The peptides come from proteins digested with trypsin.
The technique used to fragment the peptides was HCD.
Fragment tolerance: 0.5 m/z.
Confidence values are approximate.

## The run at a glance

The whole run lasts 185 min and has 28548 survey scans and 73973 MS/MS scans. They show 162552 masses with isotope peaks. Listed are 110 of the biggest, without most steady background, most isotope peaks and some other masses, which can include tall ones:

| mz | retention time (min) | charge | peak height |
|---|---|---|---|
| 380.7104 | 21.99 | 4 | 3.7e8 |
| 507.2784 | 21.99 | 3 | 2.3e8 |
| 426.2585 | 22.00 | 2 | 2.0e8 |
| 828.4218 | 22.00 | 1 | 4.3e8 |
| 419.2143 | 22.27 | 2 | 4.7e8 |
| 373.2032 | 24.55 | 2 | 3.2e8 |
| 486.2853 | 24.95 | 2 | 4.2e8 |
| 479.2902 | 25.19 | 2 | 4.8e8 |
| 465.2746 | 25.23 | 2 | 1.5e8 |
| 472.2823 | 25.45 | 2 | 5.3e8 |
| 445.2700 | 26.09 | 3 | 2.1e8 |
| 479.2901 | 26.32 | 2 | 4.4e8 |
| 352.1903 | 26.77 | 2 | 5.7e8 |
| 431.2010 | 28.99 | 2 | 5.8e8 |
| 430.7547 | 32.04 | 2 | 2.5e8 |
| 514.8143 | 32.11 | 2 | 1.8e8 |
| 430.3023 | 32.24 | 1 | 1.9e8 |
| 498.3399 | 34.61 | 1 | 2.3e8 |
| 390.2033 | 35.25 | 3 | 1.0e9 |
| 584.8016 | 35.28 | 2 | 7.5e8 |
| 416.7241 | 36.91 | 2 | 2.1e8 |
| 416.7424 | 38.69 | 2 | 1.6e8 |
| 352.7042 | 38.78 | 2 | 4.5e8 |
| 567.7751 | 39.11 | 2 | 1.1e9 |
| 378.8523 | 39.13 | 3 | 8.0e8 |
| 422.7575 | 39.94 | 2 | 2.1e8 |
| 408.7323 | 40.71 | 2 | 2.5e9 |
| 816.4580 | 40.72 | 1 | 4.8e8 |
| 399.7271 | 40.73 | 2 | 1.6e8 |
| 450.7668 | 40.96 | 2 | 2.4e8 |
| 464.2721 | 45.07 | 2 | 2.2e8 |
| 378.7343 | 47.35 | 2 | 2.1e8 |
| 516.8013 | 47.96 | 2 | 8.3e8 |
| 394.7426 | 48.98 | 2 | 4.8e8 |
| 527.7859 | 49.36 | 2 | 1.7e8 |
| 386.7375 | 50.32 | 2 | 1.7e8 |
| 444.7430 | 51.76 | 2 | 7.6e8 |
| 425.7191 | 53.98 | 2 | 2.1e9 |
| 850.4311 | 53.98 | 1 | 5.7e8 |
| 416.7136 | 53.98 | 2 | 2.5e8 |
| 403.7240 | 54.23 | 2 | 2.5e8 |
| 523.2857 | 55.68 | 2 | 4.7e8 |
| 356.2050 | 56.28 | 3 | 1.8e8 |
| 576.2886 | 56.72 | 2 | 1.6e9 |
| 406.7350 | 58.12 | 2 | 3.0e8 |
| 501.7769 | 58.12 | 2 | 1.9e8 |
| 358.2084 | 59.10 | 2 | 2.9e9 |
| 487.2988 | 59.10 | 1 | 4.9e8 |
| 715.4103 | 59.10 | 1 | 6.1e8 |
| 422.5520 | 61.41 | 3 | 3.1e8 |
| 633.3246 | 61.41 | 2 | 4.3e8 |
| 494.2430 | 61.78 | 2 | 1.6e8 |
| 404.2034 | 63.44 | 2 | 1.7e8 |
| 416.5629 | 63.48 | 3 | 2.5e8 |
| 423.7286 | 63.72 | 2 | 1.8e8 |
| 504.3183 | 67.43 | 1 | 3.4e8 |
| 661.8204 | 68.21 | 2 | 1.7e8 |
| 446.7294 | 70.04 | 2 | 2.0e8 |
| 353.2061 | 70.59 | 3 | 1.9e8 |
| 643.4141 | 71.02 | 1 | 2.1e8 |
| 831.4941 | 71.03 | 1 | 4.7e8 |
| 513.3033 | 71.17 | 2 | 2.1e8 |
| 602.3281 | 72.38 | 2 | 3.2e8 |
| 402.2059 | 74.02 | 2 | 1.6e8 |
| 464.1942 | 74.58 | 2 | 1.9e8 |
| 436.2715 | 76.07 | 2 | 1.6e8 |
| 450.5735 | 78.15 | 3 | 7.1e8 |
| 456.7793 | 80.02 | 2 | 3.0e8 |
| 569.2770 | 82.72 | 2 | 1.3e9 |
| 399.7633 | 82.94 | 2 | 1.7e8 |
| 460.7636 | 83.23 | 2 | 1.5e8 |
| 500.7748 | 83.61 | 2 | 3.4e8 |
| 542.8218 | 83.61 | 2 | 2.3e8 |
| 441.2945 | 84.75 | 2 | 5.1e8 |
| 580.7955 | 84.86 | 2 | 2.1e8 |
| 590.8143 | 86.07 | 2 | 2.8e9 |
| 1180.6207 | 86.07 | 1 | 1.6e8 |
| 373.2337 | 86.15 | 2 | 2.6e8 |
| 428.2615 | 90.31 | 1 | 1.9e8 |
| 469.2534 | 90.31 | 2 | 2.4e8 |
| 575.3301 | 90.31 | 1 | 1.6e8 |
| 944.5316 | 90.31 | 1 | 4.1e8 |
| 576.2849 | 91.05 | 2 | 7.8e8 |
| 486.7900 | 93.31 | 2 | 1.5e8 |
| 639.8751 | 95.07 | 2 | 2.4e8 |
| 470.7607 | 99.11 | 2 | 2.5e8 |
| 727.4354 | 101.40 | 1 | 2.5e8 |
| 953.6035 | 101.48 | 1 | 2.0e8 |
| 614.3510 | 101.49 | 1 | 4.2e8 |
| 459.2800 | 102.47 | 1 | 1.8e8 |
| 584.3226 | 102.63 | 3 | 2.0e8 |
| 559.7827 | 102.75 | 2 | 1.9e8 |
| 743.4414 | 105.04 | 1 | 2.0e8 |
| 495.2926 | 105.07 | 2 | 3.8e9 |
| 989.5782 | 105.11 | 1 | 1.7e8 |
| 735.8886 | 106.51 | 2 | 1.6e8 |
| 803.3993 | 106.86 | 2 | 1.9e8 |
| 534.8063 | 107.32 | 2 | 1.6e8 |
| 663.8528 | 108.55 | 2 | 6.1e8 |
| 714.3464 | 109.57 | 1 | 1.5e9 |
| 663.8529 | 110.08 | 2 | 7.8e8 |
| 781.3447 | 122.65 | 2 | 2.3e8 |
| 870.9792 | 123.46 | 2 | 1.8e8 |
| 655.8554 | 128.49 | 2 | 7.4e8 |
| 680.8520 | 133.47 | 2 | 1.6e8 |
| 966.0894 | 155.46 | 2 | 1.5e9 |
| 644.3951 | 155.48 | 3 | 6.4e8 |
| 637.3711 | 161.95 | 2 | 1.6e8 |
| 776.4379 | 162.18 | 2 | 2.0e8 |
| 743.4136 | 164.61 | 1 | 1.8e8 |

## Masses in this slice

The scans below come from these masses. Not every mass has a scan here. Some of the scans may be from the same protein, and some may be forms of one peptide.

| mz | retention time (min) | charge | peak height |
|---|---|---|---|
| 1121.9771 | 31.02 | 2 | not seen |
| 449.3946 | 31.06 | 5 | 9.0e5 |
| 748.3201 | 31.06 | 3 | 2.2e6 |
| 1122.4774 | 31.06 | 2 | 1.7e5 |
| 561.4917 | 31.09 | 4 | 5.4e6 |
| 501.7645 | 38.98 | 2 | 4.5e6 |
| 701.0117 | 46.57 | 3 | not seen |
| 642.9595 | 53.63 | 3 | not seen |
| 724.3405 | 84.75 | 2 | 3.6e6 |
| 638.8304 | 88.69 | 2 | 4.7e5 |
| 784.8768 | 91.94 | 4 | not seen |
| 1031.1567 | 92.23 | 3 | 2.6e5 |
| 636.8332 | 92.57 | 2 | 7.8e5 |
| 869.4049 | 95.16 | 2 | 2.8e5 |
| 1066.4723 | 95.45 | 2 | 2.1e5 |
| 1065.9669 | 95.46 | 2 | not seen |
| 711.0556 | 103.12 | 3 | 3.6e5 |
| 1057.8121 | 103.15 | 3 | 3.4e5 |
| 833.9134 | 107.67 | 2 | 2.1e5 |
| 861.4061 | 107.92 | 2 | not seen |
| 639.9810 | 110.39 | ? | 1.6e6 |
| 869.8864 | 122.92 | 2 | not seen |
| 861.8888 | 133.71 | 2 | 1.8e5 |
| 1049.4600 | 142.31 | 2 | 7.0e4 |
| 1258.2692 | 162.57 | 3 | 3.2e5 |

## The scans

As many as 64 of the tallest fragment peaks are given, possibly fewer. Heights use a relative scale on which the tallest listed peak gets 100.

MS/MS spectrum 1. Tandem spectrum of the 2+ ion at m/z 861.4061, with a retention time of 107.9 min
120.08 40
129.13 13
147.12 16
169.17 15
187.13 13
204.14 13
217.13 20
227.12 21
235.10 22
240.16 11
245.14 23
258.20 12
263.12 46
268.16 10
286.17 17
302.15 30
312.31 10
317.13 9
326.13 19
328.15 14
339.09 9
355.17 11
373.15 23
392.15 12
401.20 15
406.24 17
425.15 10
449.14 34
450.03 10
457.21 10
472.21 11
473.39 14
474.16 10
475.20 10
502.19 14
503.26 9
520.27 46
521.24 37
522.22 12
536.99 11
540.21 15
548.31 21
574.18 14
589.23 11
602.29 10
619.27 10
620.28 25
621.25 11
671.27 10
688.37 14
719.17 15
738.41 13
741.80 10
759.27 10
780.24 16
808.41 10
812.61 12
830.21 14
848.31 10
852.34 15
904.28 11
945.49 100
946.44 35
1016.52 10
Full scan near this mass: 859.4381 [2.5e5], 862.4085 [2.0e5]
Candidate: FDEGVASAPEVVDMQK
Conf.: 99%
Interpreted peaks: {"y(1)-H2O": 129.13, "y(1)": 147.12, "a(2)": 235.10, "b(2)-H2O": 245.14, "b(2)": 263.12, "b(3)": 392.15, "y(3)": 406.24, "b(4)": 449.14, "b(4)+i": 450.03, "y(8)^2": 473.39, "a(5)": 520.27, "y(4)": 521.24, "y(4)+i": 522.22, "b(5)": 548.31, "y(5)-H2O or b(6)-NH3": 602.29, "b(6)": 619.27, "y(5)": 620.28, "y(5)+i": 621.25, "b(7)-H2O": 688.37, "b(8)-H2O": 759.27, "y(7)": 848.31, "precursor-H2O^2": 852.34, "y(8)": 945.49, "y(8)+i": 946.44, "y(9)": 1016.52}

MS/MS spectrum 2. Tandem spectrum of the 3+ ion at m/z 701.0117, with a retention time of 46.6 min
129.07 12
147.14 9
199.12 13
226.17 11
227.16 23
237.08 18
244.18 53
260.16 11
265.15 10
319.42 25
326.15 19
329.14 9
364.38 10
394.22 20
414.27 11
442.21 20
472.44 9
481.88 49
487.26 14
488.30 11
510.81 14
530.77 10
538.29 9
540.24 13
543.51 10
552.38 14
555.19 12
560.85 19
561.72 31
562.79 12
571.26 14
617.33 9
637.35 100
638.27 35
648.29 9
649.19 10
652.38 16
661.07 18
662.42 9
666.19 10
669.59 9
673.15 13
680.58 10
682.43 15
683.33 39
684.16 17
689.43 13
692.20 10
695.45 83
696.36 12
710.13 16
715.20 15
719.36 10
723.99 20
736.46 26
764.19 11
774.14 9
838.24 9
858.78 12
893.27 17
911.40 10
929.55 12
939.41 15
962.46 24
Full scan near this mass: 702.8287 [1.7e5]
Candidate: QEQHEEEKTPEVPPAQPK
Conf.: 99%
Interpreted peaks: {"y(1)-H2O": 129.07, "y(1)": 147.14, "y(2)-H2O": 226.17, "y(2)-NH3": 227.16, "y(2)": 244.18, "y(9)^2": 481.88, "y(5)": 540.24, "b(9)-H2O^2 or b(9)-NH3^2": 561.72, "y(6)": 637.35, "y(6)+i": 638.27, "y(12)^2": 661.07, "b(11)^2": 683.33, "b(12)-H2O^2": 723.99, "y(7)": 736.46, "y(15)^2": 858.78, "b(16)^2": 929.55, "y(9)": 962.46}

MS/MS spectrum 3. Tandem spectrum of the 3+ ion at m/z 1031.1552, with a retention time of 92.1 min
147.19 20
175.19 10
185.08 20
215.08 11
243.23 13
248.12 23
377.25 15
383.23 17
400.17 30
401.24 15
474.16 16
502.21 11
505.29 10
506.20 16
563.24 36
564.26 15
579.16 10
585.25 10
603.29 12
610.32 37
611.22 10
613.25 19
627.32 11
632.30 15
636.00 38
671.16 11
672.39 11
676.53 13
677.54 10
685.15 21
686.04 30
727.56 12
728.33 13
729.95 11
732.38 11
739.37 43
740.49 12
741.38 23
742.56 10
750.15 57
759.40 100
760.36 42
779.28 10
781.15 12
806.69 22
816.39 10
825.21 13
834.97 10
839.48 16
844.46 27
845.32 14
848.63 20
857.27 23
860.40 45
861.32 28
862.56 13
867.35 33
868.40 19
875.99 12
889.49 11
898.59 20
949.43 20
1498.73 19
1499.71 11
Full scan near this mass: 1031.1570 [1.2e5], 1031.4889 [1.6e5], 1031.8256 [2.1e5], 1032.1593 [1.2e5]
Candidate: RDQPLEQSNSDVEITTTTSETPVGEETK
Conf.: 99%
Interpreted peaks: {"y(1)": 147.19, "y(2)": 248.12, "y(3)": 377.25, "b(3)-NH3": 383.23, "b(3)": 400.17, "y(4)": 506.20, "y(5)": 563.24, "y(5)+i": 564.26, "b(5)": 610.32, "b(5)+i": 611.22, "b(11)^2": 636.00, "b(6)": 739.37, "b(6)+i": 740.49, "b(13)^2": 750.15, "y(7)": 759.40, "y(7)+i": 760.36, "b(14)^2": 806.69, "y(8)": 860.40, "y(8)+i": 861.32, "b(7)": 867.35, "b(7)+i": 868.40, "b(16)-H2O^2": 898.59, "b(13)": 1498.73, "b(13)+i": 1499.71}

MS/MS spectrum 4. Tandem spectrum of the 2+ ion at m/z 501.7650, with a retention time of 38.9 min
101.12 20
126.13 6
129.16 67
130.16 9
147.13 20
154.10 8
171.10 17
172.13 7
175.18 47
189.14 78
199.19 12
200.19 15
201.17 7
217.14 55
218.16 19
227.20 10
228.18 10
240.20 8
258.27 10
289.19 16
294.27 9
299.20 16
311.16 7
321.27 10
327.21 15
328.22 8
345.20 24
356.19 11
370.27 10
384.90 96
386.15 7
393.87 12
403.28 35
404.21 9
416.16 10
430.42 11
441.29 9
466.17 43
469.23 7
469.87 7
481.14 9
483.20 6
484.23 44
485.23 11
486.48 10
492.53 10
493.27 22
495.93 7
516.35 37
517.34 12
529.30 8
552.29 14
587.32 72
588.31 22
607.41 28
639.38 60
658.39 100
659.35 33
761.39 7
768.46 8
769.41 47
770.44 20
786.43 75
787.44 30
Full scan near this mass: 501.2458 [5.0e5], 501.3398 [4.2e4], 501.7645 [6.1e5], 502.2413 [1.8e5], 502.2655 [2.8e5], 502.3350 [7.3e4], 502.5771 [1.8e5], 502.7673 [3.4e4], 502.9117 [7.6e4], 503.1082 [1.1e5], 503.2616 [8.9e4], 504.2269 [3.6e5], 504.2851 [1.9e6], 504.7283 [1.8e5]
Candidate: SEQAALNAAK
Conf.: 99%
Interpreted peaks: {"y(1)-H2O": 129.16, "y(1)": 147.13, "a(2)": 189.14, "b(2)-H2O": 199.19, "y(2)-H2O": 200.19, "b(2)": 217.14, "y(2)": 218.16, "y(3)": 289.19, "y(6)^2": 294.27, "b(3)-H2O": 327.21, "b(3)": 345.20, "y(8)^2": 393.87, "y(4)": 403.28, "y(4)+i": 404.21, "b(4)": 416.16, "b(5)-H2O": 469.23, "y(5)": 516.35, "y(5)+i": 517.34, "y(6)": 587.32, "y(6)+i": 588.31, "y(7)": 658.39, "y(7)+i": 659.35, "b(8)-NH3 or y(8)-H2O": 768.46, "y(8)": 786.43, "y(8)+i": 787.44}

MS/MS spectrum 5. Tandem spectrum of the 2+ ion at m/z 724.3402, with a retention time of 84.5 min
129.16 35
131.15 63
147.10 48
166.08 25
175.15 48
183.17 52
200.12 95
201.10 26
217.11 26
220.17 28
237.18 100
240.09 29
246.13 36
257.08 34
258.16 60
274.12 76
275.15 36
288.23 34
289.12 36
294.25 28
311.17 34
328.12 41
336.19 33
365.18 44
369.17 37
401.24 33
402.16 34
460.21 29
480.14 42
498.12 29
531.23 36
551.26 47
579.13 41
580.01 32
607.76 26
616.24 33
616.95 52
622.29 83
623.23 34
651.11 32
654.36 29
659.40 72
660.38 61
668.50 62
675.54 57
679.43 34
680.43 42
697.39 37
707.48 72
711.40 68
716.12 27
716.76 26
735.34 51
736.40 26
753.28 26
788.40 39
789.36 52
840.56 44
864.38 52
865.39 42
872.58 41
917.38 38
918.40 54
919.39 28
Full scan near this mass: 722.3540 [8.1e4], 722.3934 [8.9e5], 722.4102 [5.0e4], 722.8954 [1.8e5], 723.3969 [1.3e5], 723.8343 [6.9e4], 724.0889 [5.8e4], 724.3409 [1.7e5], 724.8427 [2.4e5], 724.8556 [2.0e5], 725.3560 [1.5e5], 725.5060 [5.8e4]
Candidate: LC[Carbamidomethyl]QEEEEEILR
Conf.: 99%
Interpreted peaks: {"y(1)": 175.15, "a(2)": 246.13, "b(2)": 274.12, "y(2)": 288.23, "y(3)": 401.24, "b(3)": 402.16, "b(4)": 531.23, "y(5)": 659.40, "precursor-NH3^2": 716.12, "y(6)": 788.40, "b(6)": 789.36, "y(7)": 917.38, "b(7)": 918.40, "b(7)+i": 919.39}

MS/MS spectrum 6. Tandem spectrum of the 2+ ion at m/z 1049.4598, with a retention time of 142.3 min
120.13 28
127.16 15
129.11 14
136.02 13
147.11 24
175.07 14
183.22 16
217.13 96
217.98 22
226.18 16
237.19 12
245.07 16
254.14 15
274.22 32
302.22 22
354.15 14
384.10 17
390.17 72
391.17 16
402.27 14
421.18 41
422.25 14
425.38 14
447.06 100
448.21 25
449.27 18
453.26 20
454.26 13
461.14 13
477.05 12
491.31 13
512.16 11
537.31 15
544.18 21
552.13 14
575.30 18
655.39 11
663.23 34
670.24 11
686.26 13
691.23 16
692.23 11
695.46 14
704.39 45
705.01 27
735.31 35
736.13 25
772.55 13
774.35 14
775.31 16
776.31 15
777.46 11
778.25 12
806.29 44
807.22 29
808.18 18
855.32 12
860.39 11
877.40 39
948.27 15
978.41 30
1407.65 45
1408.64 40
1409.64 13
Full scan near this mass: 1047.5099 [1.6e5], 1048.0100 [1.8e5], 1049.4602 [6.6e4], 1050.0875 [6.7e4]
Candidate: [Gln->pyro-Glu]-QMFGPFPSSSATAAC[Carbamidomethyl]NATNR
Conf.: 99%
Interpreted peaks: {"imm(F)": 120.13, "y(1)": 175.07, "y(3) or b(3)": 390.17, "b(4)": 447.06, "b(4)+i": 448.21, "y(4)": 461.14, "b(5)": 544.18, "y(5)": 575.30, "a(6)": 663.23, "b(6)": 691.23, "y(14)-H2O^2": 695.46, "y(14)^2": 704.39, "y(6)": 735.31, "y(7)": 806.29, "y(7)+i": 807.22, "y(8)-NH3": 860.39, "y(8)": 877.40, "y(9)": 978.41, "y(14)": 1407.65, "y(14)+i": 1408.64}

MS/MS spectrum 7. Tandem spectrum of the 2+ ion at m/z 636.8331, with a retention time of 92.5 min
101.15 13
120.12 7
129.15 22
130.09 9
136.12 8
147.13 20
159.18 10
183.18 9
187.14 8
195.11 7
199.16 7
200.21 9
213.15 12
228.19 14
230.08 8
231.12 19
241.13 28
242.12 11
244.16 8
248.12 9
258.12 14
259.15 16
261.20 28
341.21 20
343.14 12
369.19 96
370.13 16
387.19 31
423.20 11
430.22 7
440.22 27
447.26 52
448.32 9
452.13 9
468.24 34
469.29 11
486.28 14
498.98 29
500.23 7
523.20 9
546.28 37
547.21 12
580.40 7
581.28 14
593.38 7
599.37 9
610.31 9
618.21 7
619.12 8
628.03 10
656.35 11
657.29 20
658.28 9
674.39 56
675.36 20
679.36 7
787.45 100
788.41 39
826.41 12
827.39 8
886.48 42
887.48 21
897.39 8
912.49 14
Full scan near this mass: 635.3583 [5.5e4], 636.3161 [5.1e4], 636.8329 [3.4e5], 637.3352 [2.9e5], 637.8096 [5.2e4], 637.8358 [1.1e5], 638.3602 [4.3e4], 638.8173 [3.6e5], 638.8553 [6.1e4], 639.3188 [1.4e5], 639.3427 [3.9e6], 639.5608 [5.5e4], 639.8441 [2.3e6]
Candidate: EEQVIQVWNK
Conf.: 99%
Interpreted peaks: {"y(1)-H2O": 129.15, "y(1)": 147.13, "imm(W)": 159.18, "a(2)": 231.12, "b(2)-H2O": 241.13, "y(2)-NH3": 244.16, "b(2)": 259.15, "y(2)": 261.20, "b(3)-H2O": 369.19, "b(3)": 387.19, "y(3)-NH3": 430.22, "y(3)": 447.26, "y(3)+i": 448.32, "b(4)-H2O": 468.24, "b(4)": 486.28, "y(4)": 546.28, "y(4)+i": 547.21, "b(5)-H2O": 581.28, "b(5)": 599.37, "precursor-H2O^2": 628.03, "y(5)": 674.39, "y(5)+i": 675.36, "y(6)": 787.45, "y(6)+i": 788.41, "b(7)": 826.41, "b(7)+i": 827.39, "y(7)": 886.48, "y(7)+i": 887.48}

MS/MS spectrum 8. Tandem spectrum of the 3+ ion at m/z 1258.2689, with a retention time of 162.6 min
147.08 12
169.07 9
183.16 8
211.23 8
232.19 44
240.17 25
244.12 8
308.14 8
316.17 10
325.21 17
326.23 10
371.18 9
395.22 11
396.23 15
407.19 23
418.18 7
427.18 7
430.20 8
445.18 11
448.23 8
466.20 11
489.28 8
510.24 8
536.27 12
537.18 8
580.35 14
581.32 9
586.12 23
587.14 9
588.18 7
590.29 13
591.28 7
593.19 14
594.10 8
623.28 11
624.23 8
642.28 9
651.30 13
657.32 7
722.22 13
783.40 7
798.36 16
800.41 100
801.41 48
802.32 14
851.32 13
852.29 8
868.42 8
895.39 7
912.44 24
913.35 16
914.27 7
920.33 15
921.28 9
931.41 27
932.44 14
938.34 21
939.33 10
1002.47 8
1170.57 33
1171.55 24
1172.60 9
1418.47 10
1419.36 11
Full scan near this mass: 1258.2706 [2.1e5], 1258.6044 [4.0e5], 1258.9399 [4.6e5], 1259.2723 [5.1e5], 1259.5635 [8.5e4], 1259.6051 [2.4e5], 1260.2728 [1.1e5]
Candidate: YDQWEESPPLSANAFNPLNASASLPAAMPITAADGR
Conf.: 90%
Interpreted peaks: {"y(2)": 232.19, "b(3)": 407.19, "y(4)": 418.18, "y(9)^2": 466.20, "y(5)": 489.28, "y(6)": 590.29, "b(4)": 593.19, "b(10)^2": 623.28, "y(13)^2": 642.28, "b(5)": 722.22, "y(8)-NH3": 783.40, "y(8)": 800.41, "y(8)+i": 801.41, "b(6)": 851.32, "b(6)+i": 852.29, "b(15)^2": 868.42, "b(7)-H2O": 920.33, "y(9)": 931.41, "y(9)+i": 932.44, "b(7)": 938.34, "b(7)+i": 939.33, "y(10)": 1002.47, "y(12)": 1170.57, "y(12)+i": 1171.55, "y(29)^2": 1418.47}

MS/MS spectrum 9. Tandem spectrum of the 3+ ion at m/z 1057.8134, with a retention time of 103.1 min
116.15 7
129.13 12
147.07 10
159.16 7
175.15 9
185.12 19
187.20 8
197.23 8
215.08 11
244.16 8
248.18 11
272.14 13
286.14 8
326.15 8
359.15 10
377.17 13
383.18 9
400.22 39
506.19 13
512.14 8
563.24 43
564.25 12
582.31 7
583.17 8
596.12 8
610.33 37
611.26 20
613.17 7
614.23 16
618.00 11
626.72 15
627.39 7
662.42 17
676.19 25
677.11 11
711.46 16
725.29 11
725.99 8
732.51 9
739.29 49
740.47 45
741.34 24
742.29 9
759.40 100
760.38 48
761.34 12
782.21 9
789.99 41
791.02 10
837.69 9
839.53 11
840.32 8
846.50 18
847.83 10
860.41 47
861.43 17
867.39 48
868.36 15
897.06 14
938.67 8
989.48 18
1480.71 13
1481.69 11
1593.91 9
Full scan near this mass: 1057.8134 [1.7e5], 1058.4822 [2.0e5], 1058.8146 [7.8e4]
Relative to scan 3, this peptide measures about 79.97 Da heavier. The peaks in common include that scan's b(7), y(1), y(2), y(3), y(4), y(5), y(7) and y(8). Moved by the same mass, divided by the ion's charge: scan 3's b(13)^2 to 789.99, b(14)^2 to 846.50.
Candidate: RDQPLEQSNS[Phospho]DVEITTTTSETPVGEETK
Conf.: 65%
Other possibilities: RDQPLEQS[Phospho]NSDVEITTTTSETPVGEETK [35%]
Positional isomers that this scan does not fully resolve.
Interpreted peaks (top candidate): {"a(1) or y(1)-H2O": 129.13, "y(1)": 147.07, "a(2)": 244.16, "y(2)": 248.18, "b(2)": 272.14, "y(3)-H2O": 359.15, "y(3)": 377.17, "b(3)-NH3": 383.18, "b(3)": 400.22, "y(4)": 506.19, "y(5)": 563.24, "y(5)+i": 564.25, "a(5)": 582.31, "b(5)": 610.33, "b(11)-H3PO4^2": 626.72, "y(6)": 662.42, "b(12)-H3PO4^2 or b(11)^2": 676.19, "b(12)^2": 725.29, "b(6)": 739.29, "y(7)": 759.40, "y(7)+i": 760.38, "b(13)^2": 789.99, "b(14)^2": 846.50, "b(15)-H3PO4^2": 847.83, "y(8)": 860.41, "y(8)+i": 861.43, "b(7)": 867.39, "b(7)+i": 868.36, "b(15)^2": 897.06, "b(16)-H2O^2": 938.67, "y(9)": 989.48, "y(14) or b(13)-H3PO4": 1480.71, "y(15)": 1593.91}

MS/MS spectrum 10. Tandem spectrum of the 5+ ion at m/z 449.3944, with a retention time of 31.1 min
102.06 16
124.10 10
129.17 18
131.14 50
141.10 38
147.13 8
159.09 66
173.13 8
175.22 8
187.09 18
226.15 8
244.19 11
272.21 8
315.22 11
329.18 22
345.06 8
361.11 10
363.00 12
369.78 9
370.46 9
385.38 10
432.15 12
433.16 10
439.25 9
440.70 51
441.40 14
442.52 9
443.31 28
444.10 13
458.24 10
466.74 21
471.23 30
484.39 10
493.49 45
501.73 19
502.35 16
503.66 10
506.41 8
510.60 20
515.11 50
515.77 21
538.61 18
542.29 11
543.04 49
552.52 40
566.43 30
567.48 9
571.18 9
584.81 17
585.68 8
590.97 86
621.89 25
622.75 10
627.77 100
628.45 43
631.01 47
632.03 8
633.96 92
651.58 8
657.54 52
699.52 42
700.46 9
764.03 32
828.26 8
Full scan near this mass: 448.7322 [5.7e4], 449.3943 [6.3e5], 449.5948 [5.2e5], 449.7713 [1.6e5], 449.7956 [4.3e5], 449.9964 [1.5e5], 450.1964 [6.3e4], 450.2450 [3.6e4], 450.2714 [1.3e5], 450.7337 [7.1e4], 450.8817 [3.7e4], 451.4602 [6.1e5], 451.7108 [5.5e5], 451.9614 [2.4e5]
Candidate: GESAEDKEHEEGRDSEEGPR
Conf.: 99%
Interpreted peaks: {"a(2)": 159.09, "b(4)^2": 173.13, "y(1)": 175.22, "b(2)": 187.09, "y(2)": 272.21, "y(3)": 329.18, "b(4)": 345.06, "y(4)": 458.24, "y(14)^3": 552.52, "y(10)^2": 566.43, "b(6)-H2O": 571.18, "y(15)^3": 590.97, "y(11)^2": 631.01, "y(16)^3": 633.96, "y(17)^3": 657.54, "y(12)^2": 699.52, "y(13)^2": 764.03}

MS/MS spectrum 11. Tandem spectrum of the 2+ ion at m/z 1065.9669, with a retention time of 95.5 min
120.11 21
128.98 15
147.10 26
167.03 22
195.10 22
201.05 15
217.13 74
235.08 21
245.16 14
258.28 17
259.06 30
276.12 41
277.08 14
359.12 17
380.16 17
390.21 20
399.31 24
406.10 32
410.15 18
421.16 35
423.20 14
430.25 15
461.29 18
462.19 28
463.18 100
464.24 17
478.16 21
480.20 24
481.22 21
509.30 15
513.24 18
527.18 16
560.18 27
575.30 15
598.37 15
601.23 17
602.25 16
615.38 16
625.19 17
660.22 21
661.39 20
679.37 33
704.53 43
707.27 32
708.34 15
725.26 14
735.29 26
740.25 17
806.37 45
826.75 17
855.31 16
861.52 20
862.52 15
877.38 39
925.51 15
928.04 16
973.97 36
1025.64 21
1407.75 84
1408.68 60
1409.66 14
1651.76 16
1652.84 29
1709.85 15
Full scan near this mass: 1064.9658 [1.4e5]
Against scan 6, the neutral mass is about 33.01 Da heavier. The peaks in common include that scan's y(4), y(5), y(6), y(7), y(8), y(14) and y(14)^2. Moved by the same mass: scan 6's b(4) to 480.20.
Candidate: QM[Oxidation]FGPFPSSSATAAC[Carbamidomethyl]NATNR
Conf.: 99%
Interpreted peaks: {"imm(F)": 120.11, "b(2)-NH3": 259.06, "b(2)": 276.12, "y(3)": 390.21, "b(3)-NH3": 406.10, "b(3)": 423.20, "y(4)": 461.29, "b(4)-H2O": 462.19, "b(4)-NH3": 463.18, "b(4)-NH3+i": 464.24, "b(4)": 480.20, "b(5)-NH3": 560.18, "y(5)": 575.30, "y(14)^2": 704.53, "b(6)-NH3": 707.27, "b(6)-NH3+i": 708.34, "y(6)": 735.29, "y(7)": 806.37, "y(8)": 877.38, "y(14)": 1407.75, "y(14)+i": 1408.68, "y(16)": 1651.76}

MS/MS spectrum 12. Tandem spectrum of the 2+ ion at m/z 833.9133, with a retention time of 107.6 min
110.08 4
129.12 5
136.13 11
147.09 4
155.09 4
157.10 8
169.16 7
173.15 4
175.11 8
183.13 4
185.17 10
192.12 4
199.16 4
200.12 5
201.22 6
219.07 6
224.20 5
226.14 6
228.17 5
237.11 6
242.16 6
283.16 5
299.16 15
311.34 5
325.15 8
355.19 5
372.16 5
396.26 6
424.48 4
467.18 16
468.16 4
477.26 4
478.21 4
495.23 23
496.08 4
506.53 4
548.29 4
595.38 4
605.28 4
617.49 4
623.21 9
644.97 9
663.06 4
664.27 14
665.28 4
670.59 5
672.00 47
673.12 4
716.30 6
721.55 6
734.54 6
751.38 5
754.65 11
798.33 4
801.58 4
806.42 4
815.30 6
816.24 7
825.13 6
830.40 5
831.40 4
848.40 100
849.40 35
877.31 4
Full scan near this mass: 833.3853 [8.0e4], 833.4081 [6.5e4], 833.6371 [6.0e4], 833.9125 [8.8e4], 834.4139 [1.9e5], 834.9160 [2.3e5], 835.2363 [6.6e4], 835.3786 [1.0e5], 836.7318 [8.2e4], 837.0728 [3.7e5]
Candidate: [Gln->pyro-Glu]-QNVPSGGPVPSPQTYR
Conf.: 90%
Interpreted peaks: {"imm(Y)": 136.13, "y(1)-H2O": 157.10, "y(1)": 175.11, "b(2)": 226.14, "b(3)": 325.15, "b(6)-H2O": 548.29, "b(7)-H2O": 605.28, "b(7)": 623.21, "y(5)": 664.27, "y(5)+i": 665.28, "y(13)^2": 672.00, "y(6)": 751.38, "y(7)-H2O": 830.40, "y(7)": 848.40, "y(7)+i": 849.40}

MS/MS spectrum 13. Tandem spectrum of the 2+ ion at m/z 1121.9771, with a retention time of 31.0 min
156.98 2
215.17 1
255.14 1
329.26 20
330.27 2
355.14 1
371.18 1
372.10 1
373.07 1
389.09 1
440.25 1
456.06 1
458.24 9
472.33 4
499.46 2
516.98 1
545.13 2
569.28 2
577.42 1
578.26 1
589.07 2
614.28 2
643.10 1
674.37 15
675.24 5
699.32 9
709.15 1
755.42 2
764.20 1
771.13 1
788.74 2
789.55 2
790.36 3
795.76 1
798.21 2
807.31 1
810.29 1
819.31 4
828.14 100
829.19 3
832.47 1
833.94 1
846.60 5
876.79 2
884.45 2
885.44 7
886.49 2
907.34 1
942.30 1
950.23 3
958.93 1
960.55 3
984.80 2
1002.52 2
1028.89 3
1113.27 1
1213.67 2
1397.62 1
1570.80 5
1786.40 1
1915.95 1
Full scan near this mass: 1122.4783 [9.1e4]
Candidate: GESAEDKEHEEGRDSEEGPR
Conf.: 99%
Interpreted peaks: {"y(3)": 329.26, "y(4)": 458.24, "y(5)-H2O": 569.28, "b(6)": 589.07, "y(6)": 674.37, "y(6)+i": 675.24, "b(7)-H2O": 699.32, "y(14)^2": 828.14, "b(8)": 846.60, "y(15)^2": 885.44, "y(16)^2": 950.23, "y(9)": 1002.52, "y(18)^2": 1028.89}

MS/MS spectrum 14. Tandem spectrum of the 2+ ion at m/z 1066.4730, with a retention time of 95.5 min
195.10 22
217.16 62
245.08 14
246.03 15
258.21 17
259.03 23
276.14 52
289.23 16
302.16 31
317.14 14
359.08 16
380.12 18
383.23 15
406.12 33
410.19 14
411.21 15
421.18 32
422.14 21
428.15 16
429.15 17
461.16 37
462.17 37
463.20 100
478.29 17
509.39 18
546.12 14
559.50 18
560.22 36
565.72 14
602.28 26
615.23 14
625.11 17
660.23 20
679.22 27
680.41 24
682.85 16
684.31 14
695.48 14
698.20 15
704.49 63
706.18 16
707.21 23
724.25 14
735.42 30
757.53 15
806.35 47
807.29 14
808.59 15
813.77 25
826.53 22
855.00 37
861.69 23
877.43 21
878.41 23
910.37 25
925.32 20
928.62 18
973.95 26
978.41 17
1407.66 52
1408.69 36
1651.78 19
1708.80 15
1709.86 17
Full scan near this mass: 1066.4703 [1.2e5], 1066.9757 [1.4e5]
Candidate: QM[Oxidation]FGPFPSSSATAAC[Carbamidomethyl]NATNR selected as M+1
Conf.: 99%
Interpreted peaks: {"b(2)-H2O": 258.21, "b(2)-NH3": 259.03, "b(2)": 276.14, "y(2)": 289.23, "b(3)-NH3": 406.12, "y(4)": 461.16, "b(4)-NH3": 463.20, "b(5)-NH3": 560.22, "y(14)-H2O^2": 695.48, "y(14)^2": 704.49, "b(6)-NH3": 707.21, "b(6)": 724.25, "y(6)": 735.42, "y(7)": 806.35, "y(7)+i": 807.29, "y(16)^2": 826.53, "y(17)^2": 855.00, "y(8)": 877.43, "y(18)^2": 928.62, "b(9)-NH3 or y(9)": 978.41, "y(14)": 1407.66, "y(14)+i": 1408.69, "y(16)": 1651.78, "y(17)": 1708.80, "y(17)+i": 1709.86}

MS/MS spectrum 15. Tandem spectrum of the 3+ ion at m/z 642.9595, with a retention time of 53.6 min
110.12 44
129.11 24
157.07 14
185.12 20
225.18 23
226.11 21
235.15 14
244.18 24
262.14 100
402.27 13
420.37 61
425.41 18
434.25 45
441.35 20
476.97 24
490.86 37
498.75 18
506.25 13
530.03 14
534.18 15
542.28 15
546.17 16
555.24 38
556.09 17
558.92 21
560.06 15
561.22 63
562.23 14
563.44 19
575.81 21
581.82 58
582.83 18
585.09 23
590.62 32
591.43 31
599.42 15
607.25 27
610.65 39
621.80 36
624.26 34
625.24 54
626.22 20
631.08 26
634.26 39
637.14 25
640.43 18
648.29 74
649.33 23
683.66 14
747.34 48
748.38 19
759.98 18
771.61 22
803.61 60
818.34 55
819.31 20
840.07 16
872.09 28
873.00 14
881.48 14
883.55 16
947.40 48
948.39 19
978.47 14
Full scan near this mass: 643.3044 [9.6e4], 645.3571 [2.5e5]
Candidate: PSHSSM[Oxidation]SHLEAVSPSDSR
Conf.: 99%
Interpreted peaks: {"imm(H)": 110.12, "a(2) or y(1)-H2O": 157.07, "b(2)": 185.12, "y(2)": 262.14, "b(8)^2": 434.25, "b(9)^2": 490.86, "b(10)-H2O^2": 546.17, "b(10)^2": 555.24, "y(5)": 561.22, "y(5)+i": 562.23, "y(16)^3 or b(11)-H2O^2": 581.82, "b(11)^2": 590.62, "y(11)^2": 599.42, "y(17)^3": 610.65, "b(6)-H2O": 625.24, "b(6)-H2O+i": 626.22, "precursor-H2O^3": 637.14, "b(12)^2": 640.43, "y(6)": 648.29, "y(6)+i": 649.33, "b(13)^2": 683.66, "y(7)": 747.34, "y(7)+i": 748.38, "y(14)^2": 759.98, "y(15)^2": 803.61, "y(8)": 818.34, "y(8)+i": 819.31, "y(16)^2": 872.09, "y(9)": 947.40, "y(9)+i": 948.39}

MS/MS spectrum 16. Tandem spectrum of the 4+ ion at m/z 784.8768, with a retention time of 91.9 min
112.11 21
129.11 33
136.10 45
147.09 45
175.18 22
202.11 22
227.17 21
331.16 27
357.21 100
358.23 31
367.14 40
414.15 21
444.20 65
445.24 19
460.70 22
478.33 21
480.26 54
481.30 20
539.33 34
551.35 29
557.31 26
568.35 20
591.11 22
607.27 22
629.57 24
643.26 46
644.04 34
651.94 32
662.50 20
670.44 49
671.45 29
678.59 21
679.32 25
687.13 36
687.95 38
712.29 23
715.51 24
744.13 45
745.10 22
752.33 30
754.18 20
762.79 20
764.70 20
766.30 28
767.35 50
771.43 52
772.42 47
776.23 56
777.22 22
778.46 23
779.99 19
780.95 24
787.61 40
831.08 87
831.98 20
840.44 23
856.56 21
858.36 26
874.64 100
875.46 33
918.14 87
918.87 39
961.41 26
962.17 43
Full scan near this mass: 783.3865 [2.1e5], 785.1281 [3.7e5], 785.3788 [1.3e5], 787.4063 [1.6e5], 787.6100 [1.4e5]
Candidate: TQHLYQSNENSSSSSIC[Carbamidomethyl]KDNADLLSPLK
Conf.: 99%
Interpreted peaks: {"y(1)-H2O": 129.11, "imm(Y)": 136.10, "y(1)": 147.09, "a(2)": 202.11, "y(3)": 357.21, "y(3)+i": 358.23, "b(3)": 367.14, "y(4)": 444.20, "y(4)+i": 445.24, "b(4)": 480.26, "b(4)+i": 481.30, "b(9)^2": 551.35, "y(5)": 557.31, "y(11)^2": 607.27, "b(5)": 643.26, "b(11)^2": 651.94, "y(6)": 670.44, "y(13)^2": 744.13, "b(6)": 771.43, "y(14)^2": 787.61, "y(15)^2": 831.08, "b(7)-H2O": 840.44, "y(8)": 856.56, "b(7)": 858.36, "y(16)^2": 874.64, "y(17)^2": 918.14, "y(18)^2": 961.41}

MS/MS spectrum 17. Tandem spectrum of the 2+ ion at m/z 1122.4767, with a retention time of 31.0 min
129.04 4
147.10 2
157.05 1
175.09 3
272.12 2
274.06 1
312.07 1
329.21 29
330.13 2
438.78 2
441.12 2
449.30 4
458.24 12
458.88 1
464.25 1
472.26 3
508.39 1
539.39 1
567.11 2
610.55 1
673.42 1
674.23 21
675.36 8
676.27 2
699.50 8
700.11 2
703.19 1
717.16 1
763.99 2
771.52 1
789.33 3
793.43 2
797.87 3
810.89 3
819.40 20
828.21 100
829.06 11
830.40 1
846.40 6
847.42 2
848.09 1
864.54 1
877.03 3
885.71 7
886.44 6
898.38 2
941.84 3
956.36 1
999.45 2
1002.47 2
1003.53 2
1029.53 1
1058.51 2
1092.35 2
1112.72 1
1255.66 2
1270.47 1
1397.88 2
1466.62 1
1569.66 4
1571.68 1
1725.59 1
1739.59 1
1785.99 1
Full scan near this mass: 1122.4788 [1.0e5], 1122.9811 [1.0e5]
Candidate: GESAEDKEHEEGRDSEEGPR selected as M+1
Conf.: 99%
Interpreted peaks: {"y(1)": 175.09, "y(3)": 329.21, "y(4)-NH3": 441.12, "y(4)": 458.24, "y(6)": 674.23, "y(6)+i": 675.36, "y(12)^2": 699.50, "y(13)^2": 763.99, "y(7)": 789.33, "y(14)^2 or b(8)-H2O": 828.21, "b(8)": 846.40, "b(8)+i": 847.42, "y(15)^2": 885.71, "y(9)": 1002.47, "b(14)": 1569.66}

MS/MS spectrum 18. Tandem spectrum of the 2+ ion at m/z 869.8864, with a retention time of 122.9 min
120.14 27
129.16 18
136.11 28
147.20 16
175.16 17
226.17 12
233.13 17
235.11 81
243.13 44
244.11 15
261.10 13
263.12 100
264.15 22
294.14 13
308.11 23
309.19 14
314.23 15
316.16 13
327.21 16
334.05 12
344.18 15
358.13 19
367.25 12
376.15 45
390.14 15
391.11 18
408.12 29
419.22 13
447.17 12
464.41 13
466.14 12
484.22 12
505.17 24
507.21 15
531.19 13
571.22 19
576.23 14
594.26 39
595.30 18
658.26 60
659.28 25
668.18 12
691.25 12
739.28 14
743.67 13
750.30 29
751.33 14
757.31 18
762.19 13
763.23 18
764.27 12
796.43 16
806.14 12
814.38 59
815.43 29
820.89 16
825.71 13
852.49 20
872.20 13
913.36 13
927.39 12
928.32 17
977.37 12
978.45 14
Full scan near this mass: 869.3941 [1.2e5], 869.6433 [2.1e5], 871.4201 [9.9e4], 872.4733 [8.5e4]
Candidate: DFLEADAYGVSYNM[Oxidation]K
Conf.: 99%
Interpreted peaks: {"imm(F)": 120.14, "imm(Y)": 136.11, "y(1)": 147.20, "a(2)": 235.11, "b(2)": 263.12, "y(2)": 294.14, "b(3)-H2O": 358.13, "b(3)": 376.15, "y(3)-H2O": 390.14, "y(3)-NH3": 391.11, "y(3)": 408.12, "b(4)": 505.17, "y(4)": 571.22, "b(5)": 576.23, "y(5)": 658.26, "y(5)+i": 659.28, "b(6)": 691.25, "y(6)-H2O or y(13)^2": 739.28, "y(6)": 757.31, "y(7)": 814.38, "y(7)+i": 815.43, "y(8)": 977.37}

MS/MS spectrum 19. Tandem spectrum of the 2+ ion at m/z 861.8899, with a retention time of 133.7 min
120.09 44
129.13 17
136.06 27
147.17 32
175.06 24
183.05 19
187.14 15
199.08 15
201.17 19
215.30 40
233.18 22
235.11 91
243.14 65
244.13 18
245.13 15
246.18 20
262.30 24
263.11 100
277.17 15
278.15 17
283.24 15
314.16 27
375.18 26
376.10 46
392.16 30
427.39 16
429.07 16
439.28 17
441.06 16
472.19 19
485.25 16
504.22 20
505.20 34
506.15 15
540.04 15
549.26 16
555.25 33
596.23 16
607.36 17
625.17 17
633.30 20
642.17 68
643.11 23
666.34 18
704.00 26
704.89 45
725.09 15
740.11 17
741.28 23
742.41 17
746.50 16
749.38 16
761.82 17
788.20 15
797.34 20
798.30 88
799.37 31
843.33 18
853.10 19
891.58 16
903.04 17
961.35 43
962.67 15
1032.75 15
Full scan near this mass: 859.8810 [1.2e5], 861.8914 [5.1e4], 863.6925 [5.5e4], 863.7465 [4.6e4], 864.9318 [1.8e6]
Against scan 18, this peptide measures about 15.99 Da lighter. Shared peaks include that scan's b(2), b(3), b(4) and y(1). Moved by the same mass: that scan's y(2) to 278.15, y(3) to 392.16, y(4) to 555.25, y(5) to 642.17, y(6) to 741.28.
Candidate: DFLEADAYGVSYNMK
Conf.: 99%
Interpreted peaks: {"imm(F)": 120.09, "y(1)-H2O": 129.13, "imm(Y)": 136.06, "y(1)": 147.17, "a(2)": 235.11, "b(2)": 263.11, "y(2)": 278.15, "b(3)": 376.10, "y(3)": 392.16, "b(4)": 505.20, "b(4)+i": 506.15, "y(4)": 555.25, "y(5)-NH3": 625.17, "y(5)": 642.17, "y(5)+i": 643.11, "y(6)": 741.28, "y(7)": 798.30, "y(7)+i": 799.37, "precursor-H2O^2": 853.10, "y(8)": 961.35}

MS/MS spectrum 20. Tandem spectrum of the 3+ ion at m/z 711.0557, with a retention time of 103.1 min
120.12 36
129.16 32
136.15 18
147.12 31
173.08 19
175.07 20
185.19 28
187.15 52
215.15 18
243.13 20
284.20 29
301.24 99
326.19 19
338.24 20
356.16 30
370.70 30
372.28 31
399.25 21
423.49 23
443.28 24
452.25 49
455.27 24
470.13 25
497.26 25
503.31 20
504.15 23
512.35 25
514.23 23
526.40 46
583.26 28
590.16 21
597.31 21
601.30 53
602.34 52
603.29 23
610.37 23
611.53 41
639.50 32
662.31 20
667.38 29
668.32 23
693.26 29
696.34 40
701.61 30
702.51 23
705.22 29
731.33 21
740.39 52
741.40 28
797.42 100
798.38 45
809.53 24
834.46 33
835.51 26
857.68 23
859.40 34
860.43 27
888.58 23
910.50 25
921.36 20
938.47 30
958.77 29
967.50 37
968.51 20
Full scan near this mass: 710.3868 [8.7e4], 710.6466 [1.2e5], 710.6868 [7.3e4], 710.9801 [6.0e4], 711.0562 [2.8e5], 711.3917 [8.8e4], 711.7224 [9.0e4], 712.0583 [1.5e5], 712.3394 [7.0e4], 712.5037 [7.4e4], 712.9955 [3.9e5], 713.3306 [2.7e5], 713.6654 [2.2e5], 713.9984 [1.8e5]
Candidate: NKLPGEGNAGLLGLGPEAAAPGK
Conf.: 99%
Interpreted peaks: {"y(1)-H2O": 129.16, "y(1)": 147.12, "a(2)": 215.15, "b(2)": 243.13, "y(3)-NH3": 284.20, "y(3)": 301.24, "b(3)-H2O": 338.24, "b(3)": 356.16, "y(8)^2": 370.70, "y(4)": 372.28, "y(9)^2": 399.25, "y(5)": 443.28, "y(6)-NH3": 497.26, "y(6)": 514.23, "b(11)^2": 526.40, "y(13)^2": 597.31, "b(13)^2": 611.53, "b(7) or b(15)^2": 696.34, "precursor-H2O^3": 705.22, "y(8)": 740.39, "y(8)+i": 741.40, "y(9)": 797.42, "y(9)+i": 798.38, "b(17)^2": 809.53, "y(20)^2": 888.58, "y(10)": 910.50, "b(10)": 938.47, "y(11)": 967.50, "y(11)+i": 968.51}

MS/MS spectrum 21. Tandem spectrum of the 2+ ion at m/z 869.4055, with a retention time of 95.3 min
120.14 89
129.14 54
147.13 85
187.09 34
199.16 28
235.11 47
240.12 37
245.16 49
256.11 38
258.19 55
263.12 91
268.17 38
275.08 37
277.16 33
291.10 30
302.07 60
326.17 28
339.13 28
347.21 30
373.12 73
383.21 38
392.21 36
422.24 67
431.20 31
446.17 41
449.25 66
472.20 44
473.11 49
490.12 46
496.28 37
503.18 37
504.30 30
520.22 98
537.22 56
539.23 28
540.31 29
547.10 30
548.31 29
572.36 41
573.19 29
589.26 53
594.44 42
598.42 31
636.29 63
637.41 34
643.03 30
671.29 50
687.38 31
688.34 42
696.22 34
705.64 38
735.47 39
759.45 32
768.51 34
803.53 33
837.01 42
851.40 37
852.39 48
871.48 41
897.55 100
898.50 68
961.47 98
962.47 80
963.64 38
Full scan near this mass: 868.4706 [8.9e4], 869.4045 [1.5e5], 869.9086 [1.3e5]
Compared with scan 1, the neutral mass is about 16.00 Da heavier. Recurring here: scan 1's b(2), b(3), b(4) and y(1). Moved by the same mass: scan 1's y(3) to 422.24, y(4) to 537.22, y(5) to 636.29, y(8) to 961.47.
Candidate: FDEGVASAPEVVDM[Oxidation]QK
Conf.: 99%
Interpreted peaks: {"y(1)-H2O": 129.14, "y(1)": 147.13, "a(2)": 235.11, "b(2)": 263.12, "y(2)": 275.08, "b(3)": 392.21, "y(3)": 422.24, "b(4)-H2O": 431.20, "b(4)": 449.25, "y(4)": 537.22, "y(5)": 636.29, "y(5)+i": 637.41, "b(7)-H2O": 688.34, "y(6)": 735.47, "y(8)": 961.47}

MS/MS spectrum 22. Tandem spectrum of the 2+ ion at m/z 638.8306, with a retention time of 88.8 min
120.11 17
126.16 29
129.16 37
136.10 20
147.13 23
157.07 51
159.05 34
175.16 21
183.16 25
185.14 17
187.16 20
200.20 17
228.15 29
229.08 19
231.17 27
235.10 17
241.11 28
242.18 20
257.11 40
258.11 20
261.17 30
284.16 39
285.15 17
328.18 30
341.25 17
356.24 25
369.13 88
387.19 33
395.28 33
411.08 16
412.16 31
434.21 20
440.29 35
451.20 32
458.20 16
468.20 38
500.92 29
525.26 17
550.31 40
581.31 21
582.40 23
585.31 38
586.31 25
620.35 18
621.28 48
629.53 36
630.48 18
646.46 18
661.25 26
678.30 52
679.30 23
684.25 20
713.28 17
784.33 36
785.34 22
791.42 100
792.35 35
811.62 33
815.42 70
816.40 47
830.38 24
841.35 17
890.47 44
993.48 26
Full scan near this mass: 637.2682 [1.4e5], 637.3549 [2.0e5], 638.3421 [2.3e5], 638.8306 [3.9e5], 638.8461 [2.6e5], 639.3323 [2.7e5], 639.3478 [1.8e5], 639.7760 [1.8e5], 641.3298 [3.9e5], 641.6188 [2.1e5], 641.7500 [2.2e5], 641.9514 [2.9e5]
Against scan 7, this peptide measures about 4.00 Da heavier. The peaks in common include that scan's b(3), y(1) and y(2). Shifted by that mass: scan 7's y(3) to 451.20, y(4) to 550.31, y(5) to 678.30, y(6) to 791.42, y(7) to 890.47.
Candidate: EEQVIQVW[Trp->Kynurenin]NK
Conf.: 90%
Interpreted peaks: {"y(1)-H2O": 129.16, "y(1)": 147.13, "a(2)": 231.17, "b(2)-H2O": 241.11, "y(2)": 261.17, "b(3)-H2O": 369.13, "b(3)": 387.19, "y(3)-NH3": 434.21, "y(3)": 451.20, "a(4)": 458.20, "b(4)-H2O": 468.20, "y(4)": 550.31, "b(5)-H2O": 581.31, "precursor-H2O^2": 629.53, "y(5)": 678.30, "y(5)+i": 679.30, "y(6)": 791.42, "y(6)+i": 792.35, "y(7)": 890.47}

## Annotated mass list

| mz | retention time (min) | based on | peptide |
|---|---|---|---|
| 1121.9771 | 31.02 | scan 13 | GESAEDKEHEEGRDSEEGPR |
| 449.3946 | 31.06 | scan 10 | GESAEDKEHEEGRDSEEGPR |
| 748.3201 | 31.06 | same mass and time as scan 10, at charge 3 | GESAEDKEHEEGRDSEEGPR |
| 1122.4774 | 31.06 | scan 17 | GESAEDKEHEEGRDSEEGPR selected as M+1 |
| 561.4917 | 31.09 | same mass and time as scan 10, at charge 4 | GESAEDKEHEEGRDSEEGPR |
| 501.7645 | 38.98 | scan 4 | SEQAALNAAK |
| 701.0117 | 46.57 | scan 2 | QEQHEEEKTPEVPPAQPK |
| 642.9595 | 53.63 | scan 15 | PSHSSM[Oxidation]SHLEAVSPSDSR |
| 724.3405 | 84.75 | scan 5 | LC[Carbamidomethyl]QEEEEEILR |
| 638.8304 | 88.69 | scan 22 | EEQVIQVW[Trp->Kynurenin]NK |
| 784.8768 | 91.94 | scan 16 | TQHLYQSNENSSSSSIC[Carbamidomethyl]KDNADLLSPLK |
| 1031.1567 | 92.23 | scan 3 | RDQPLEQSNSDVEITTTTSETPVGEETK |
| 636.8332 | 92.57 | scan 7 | EEQVIQVWNK |
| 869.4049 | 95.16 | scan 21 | FDEGVASAPEVVDM[Oxidation]QK |
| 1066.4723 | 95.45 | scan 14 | QM[Oxidation]FGPFPSSSATAAC[Carbamidomethyl]NATNR selected as M+1 |
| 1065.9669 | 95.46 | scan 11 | QM[Oxidation]FGPFPSSSATAAC[Carbamidomethyl]NATNR |
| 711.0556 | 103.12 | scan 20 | NKLPGEGNAGLLGLGPEAAAPGK |
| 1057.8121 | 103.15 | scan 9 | RDQPLEQSNS[Phospho]DVEITTTTSETPVGEETK (site uncertain) |
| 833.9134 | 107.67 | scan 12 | [Gln->pyro-Glu]-QNVPSGGPVPSPQTYR |
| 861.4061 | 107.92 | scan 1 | FDEGVASAPEVVDMQK |
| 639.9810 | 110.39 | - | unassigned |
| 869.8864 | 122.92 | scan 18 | DFLEADAYGVSYNM[Oxidation]K |
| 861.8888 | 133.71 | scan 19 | DFLEADAYGVSYNMK |
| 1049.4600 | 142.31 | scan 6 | [Gln->pyro-Glu]-QMFGPFPSSSATAAC[Carbamidomethyl]NATNR |
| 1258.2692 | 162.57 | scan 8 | YDQWEESPPLSANAFNPLNASASLPAAMPITAADGR |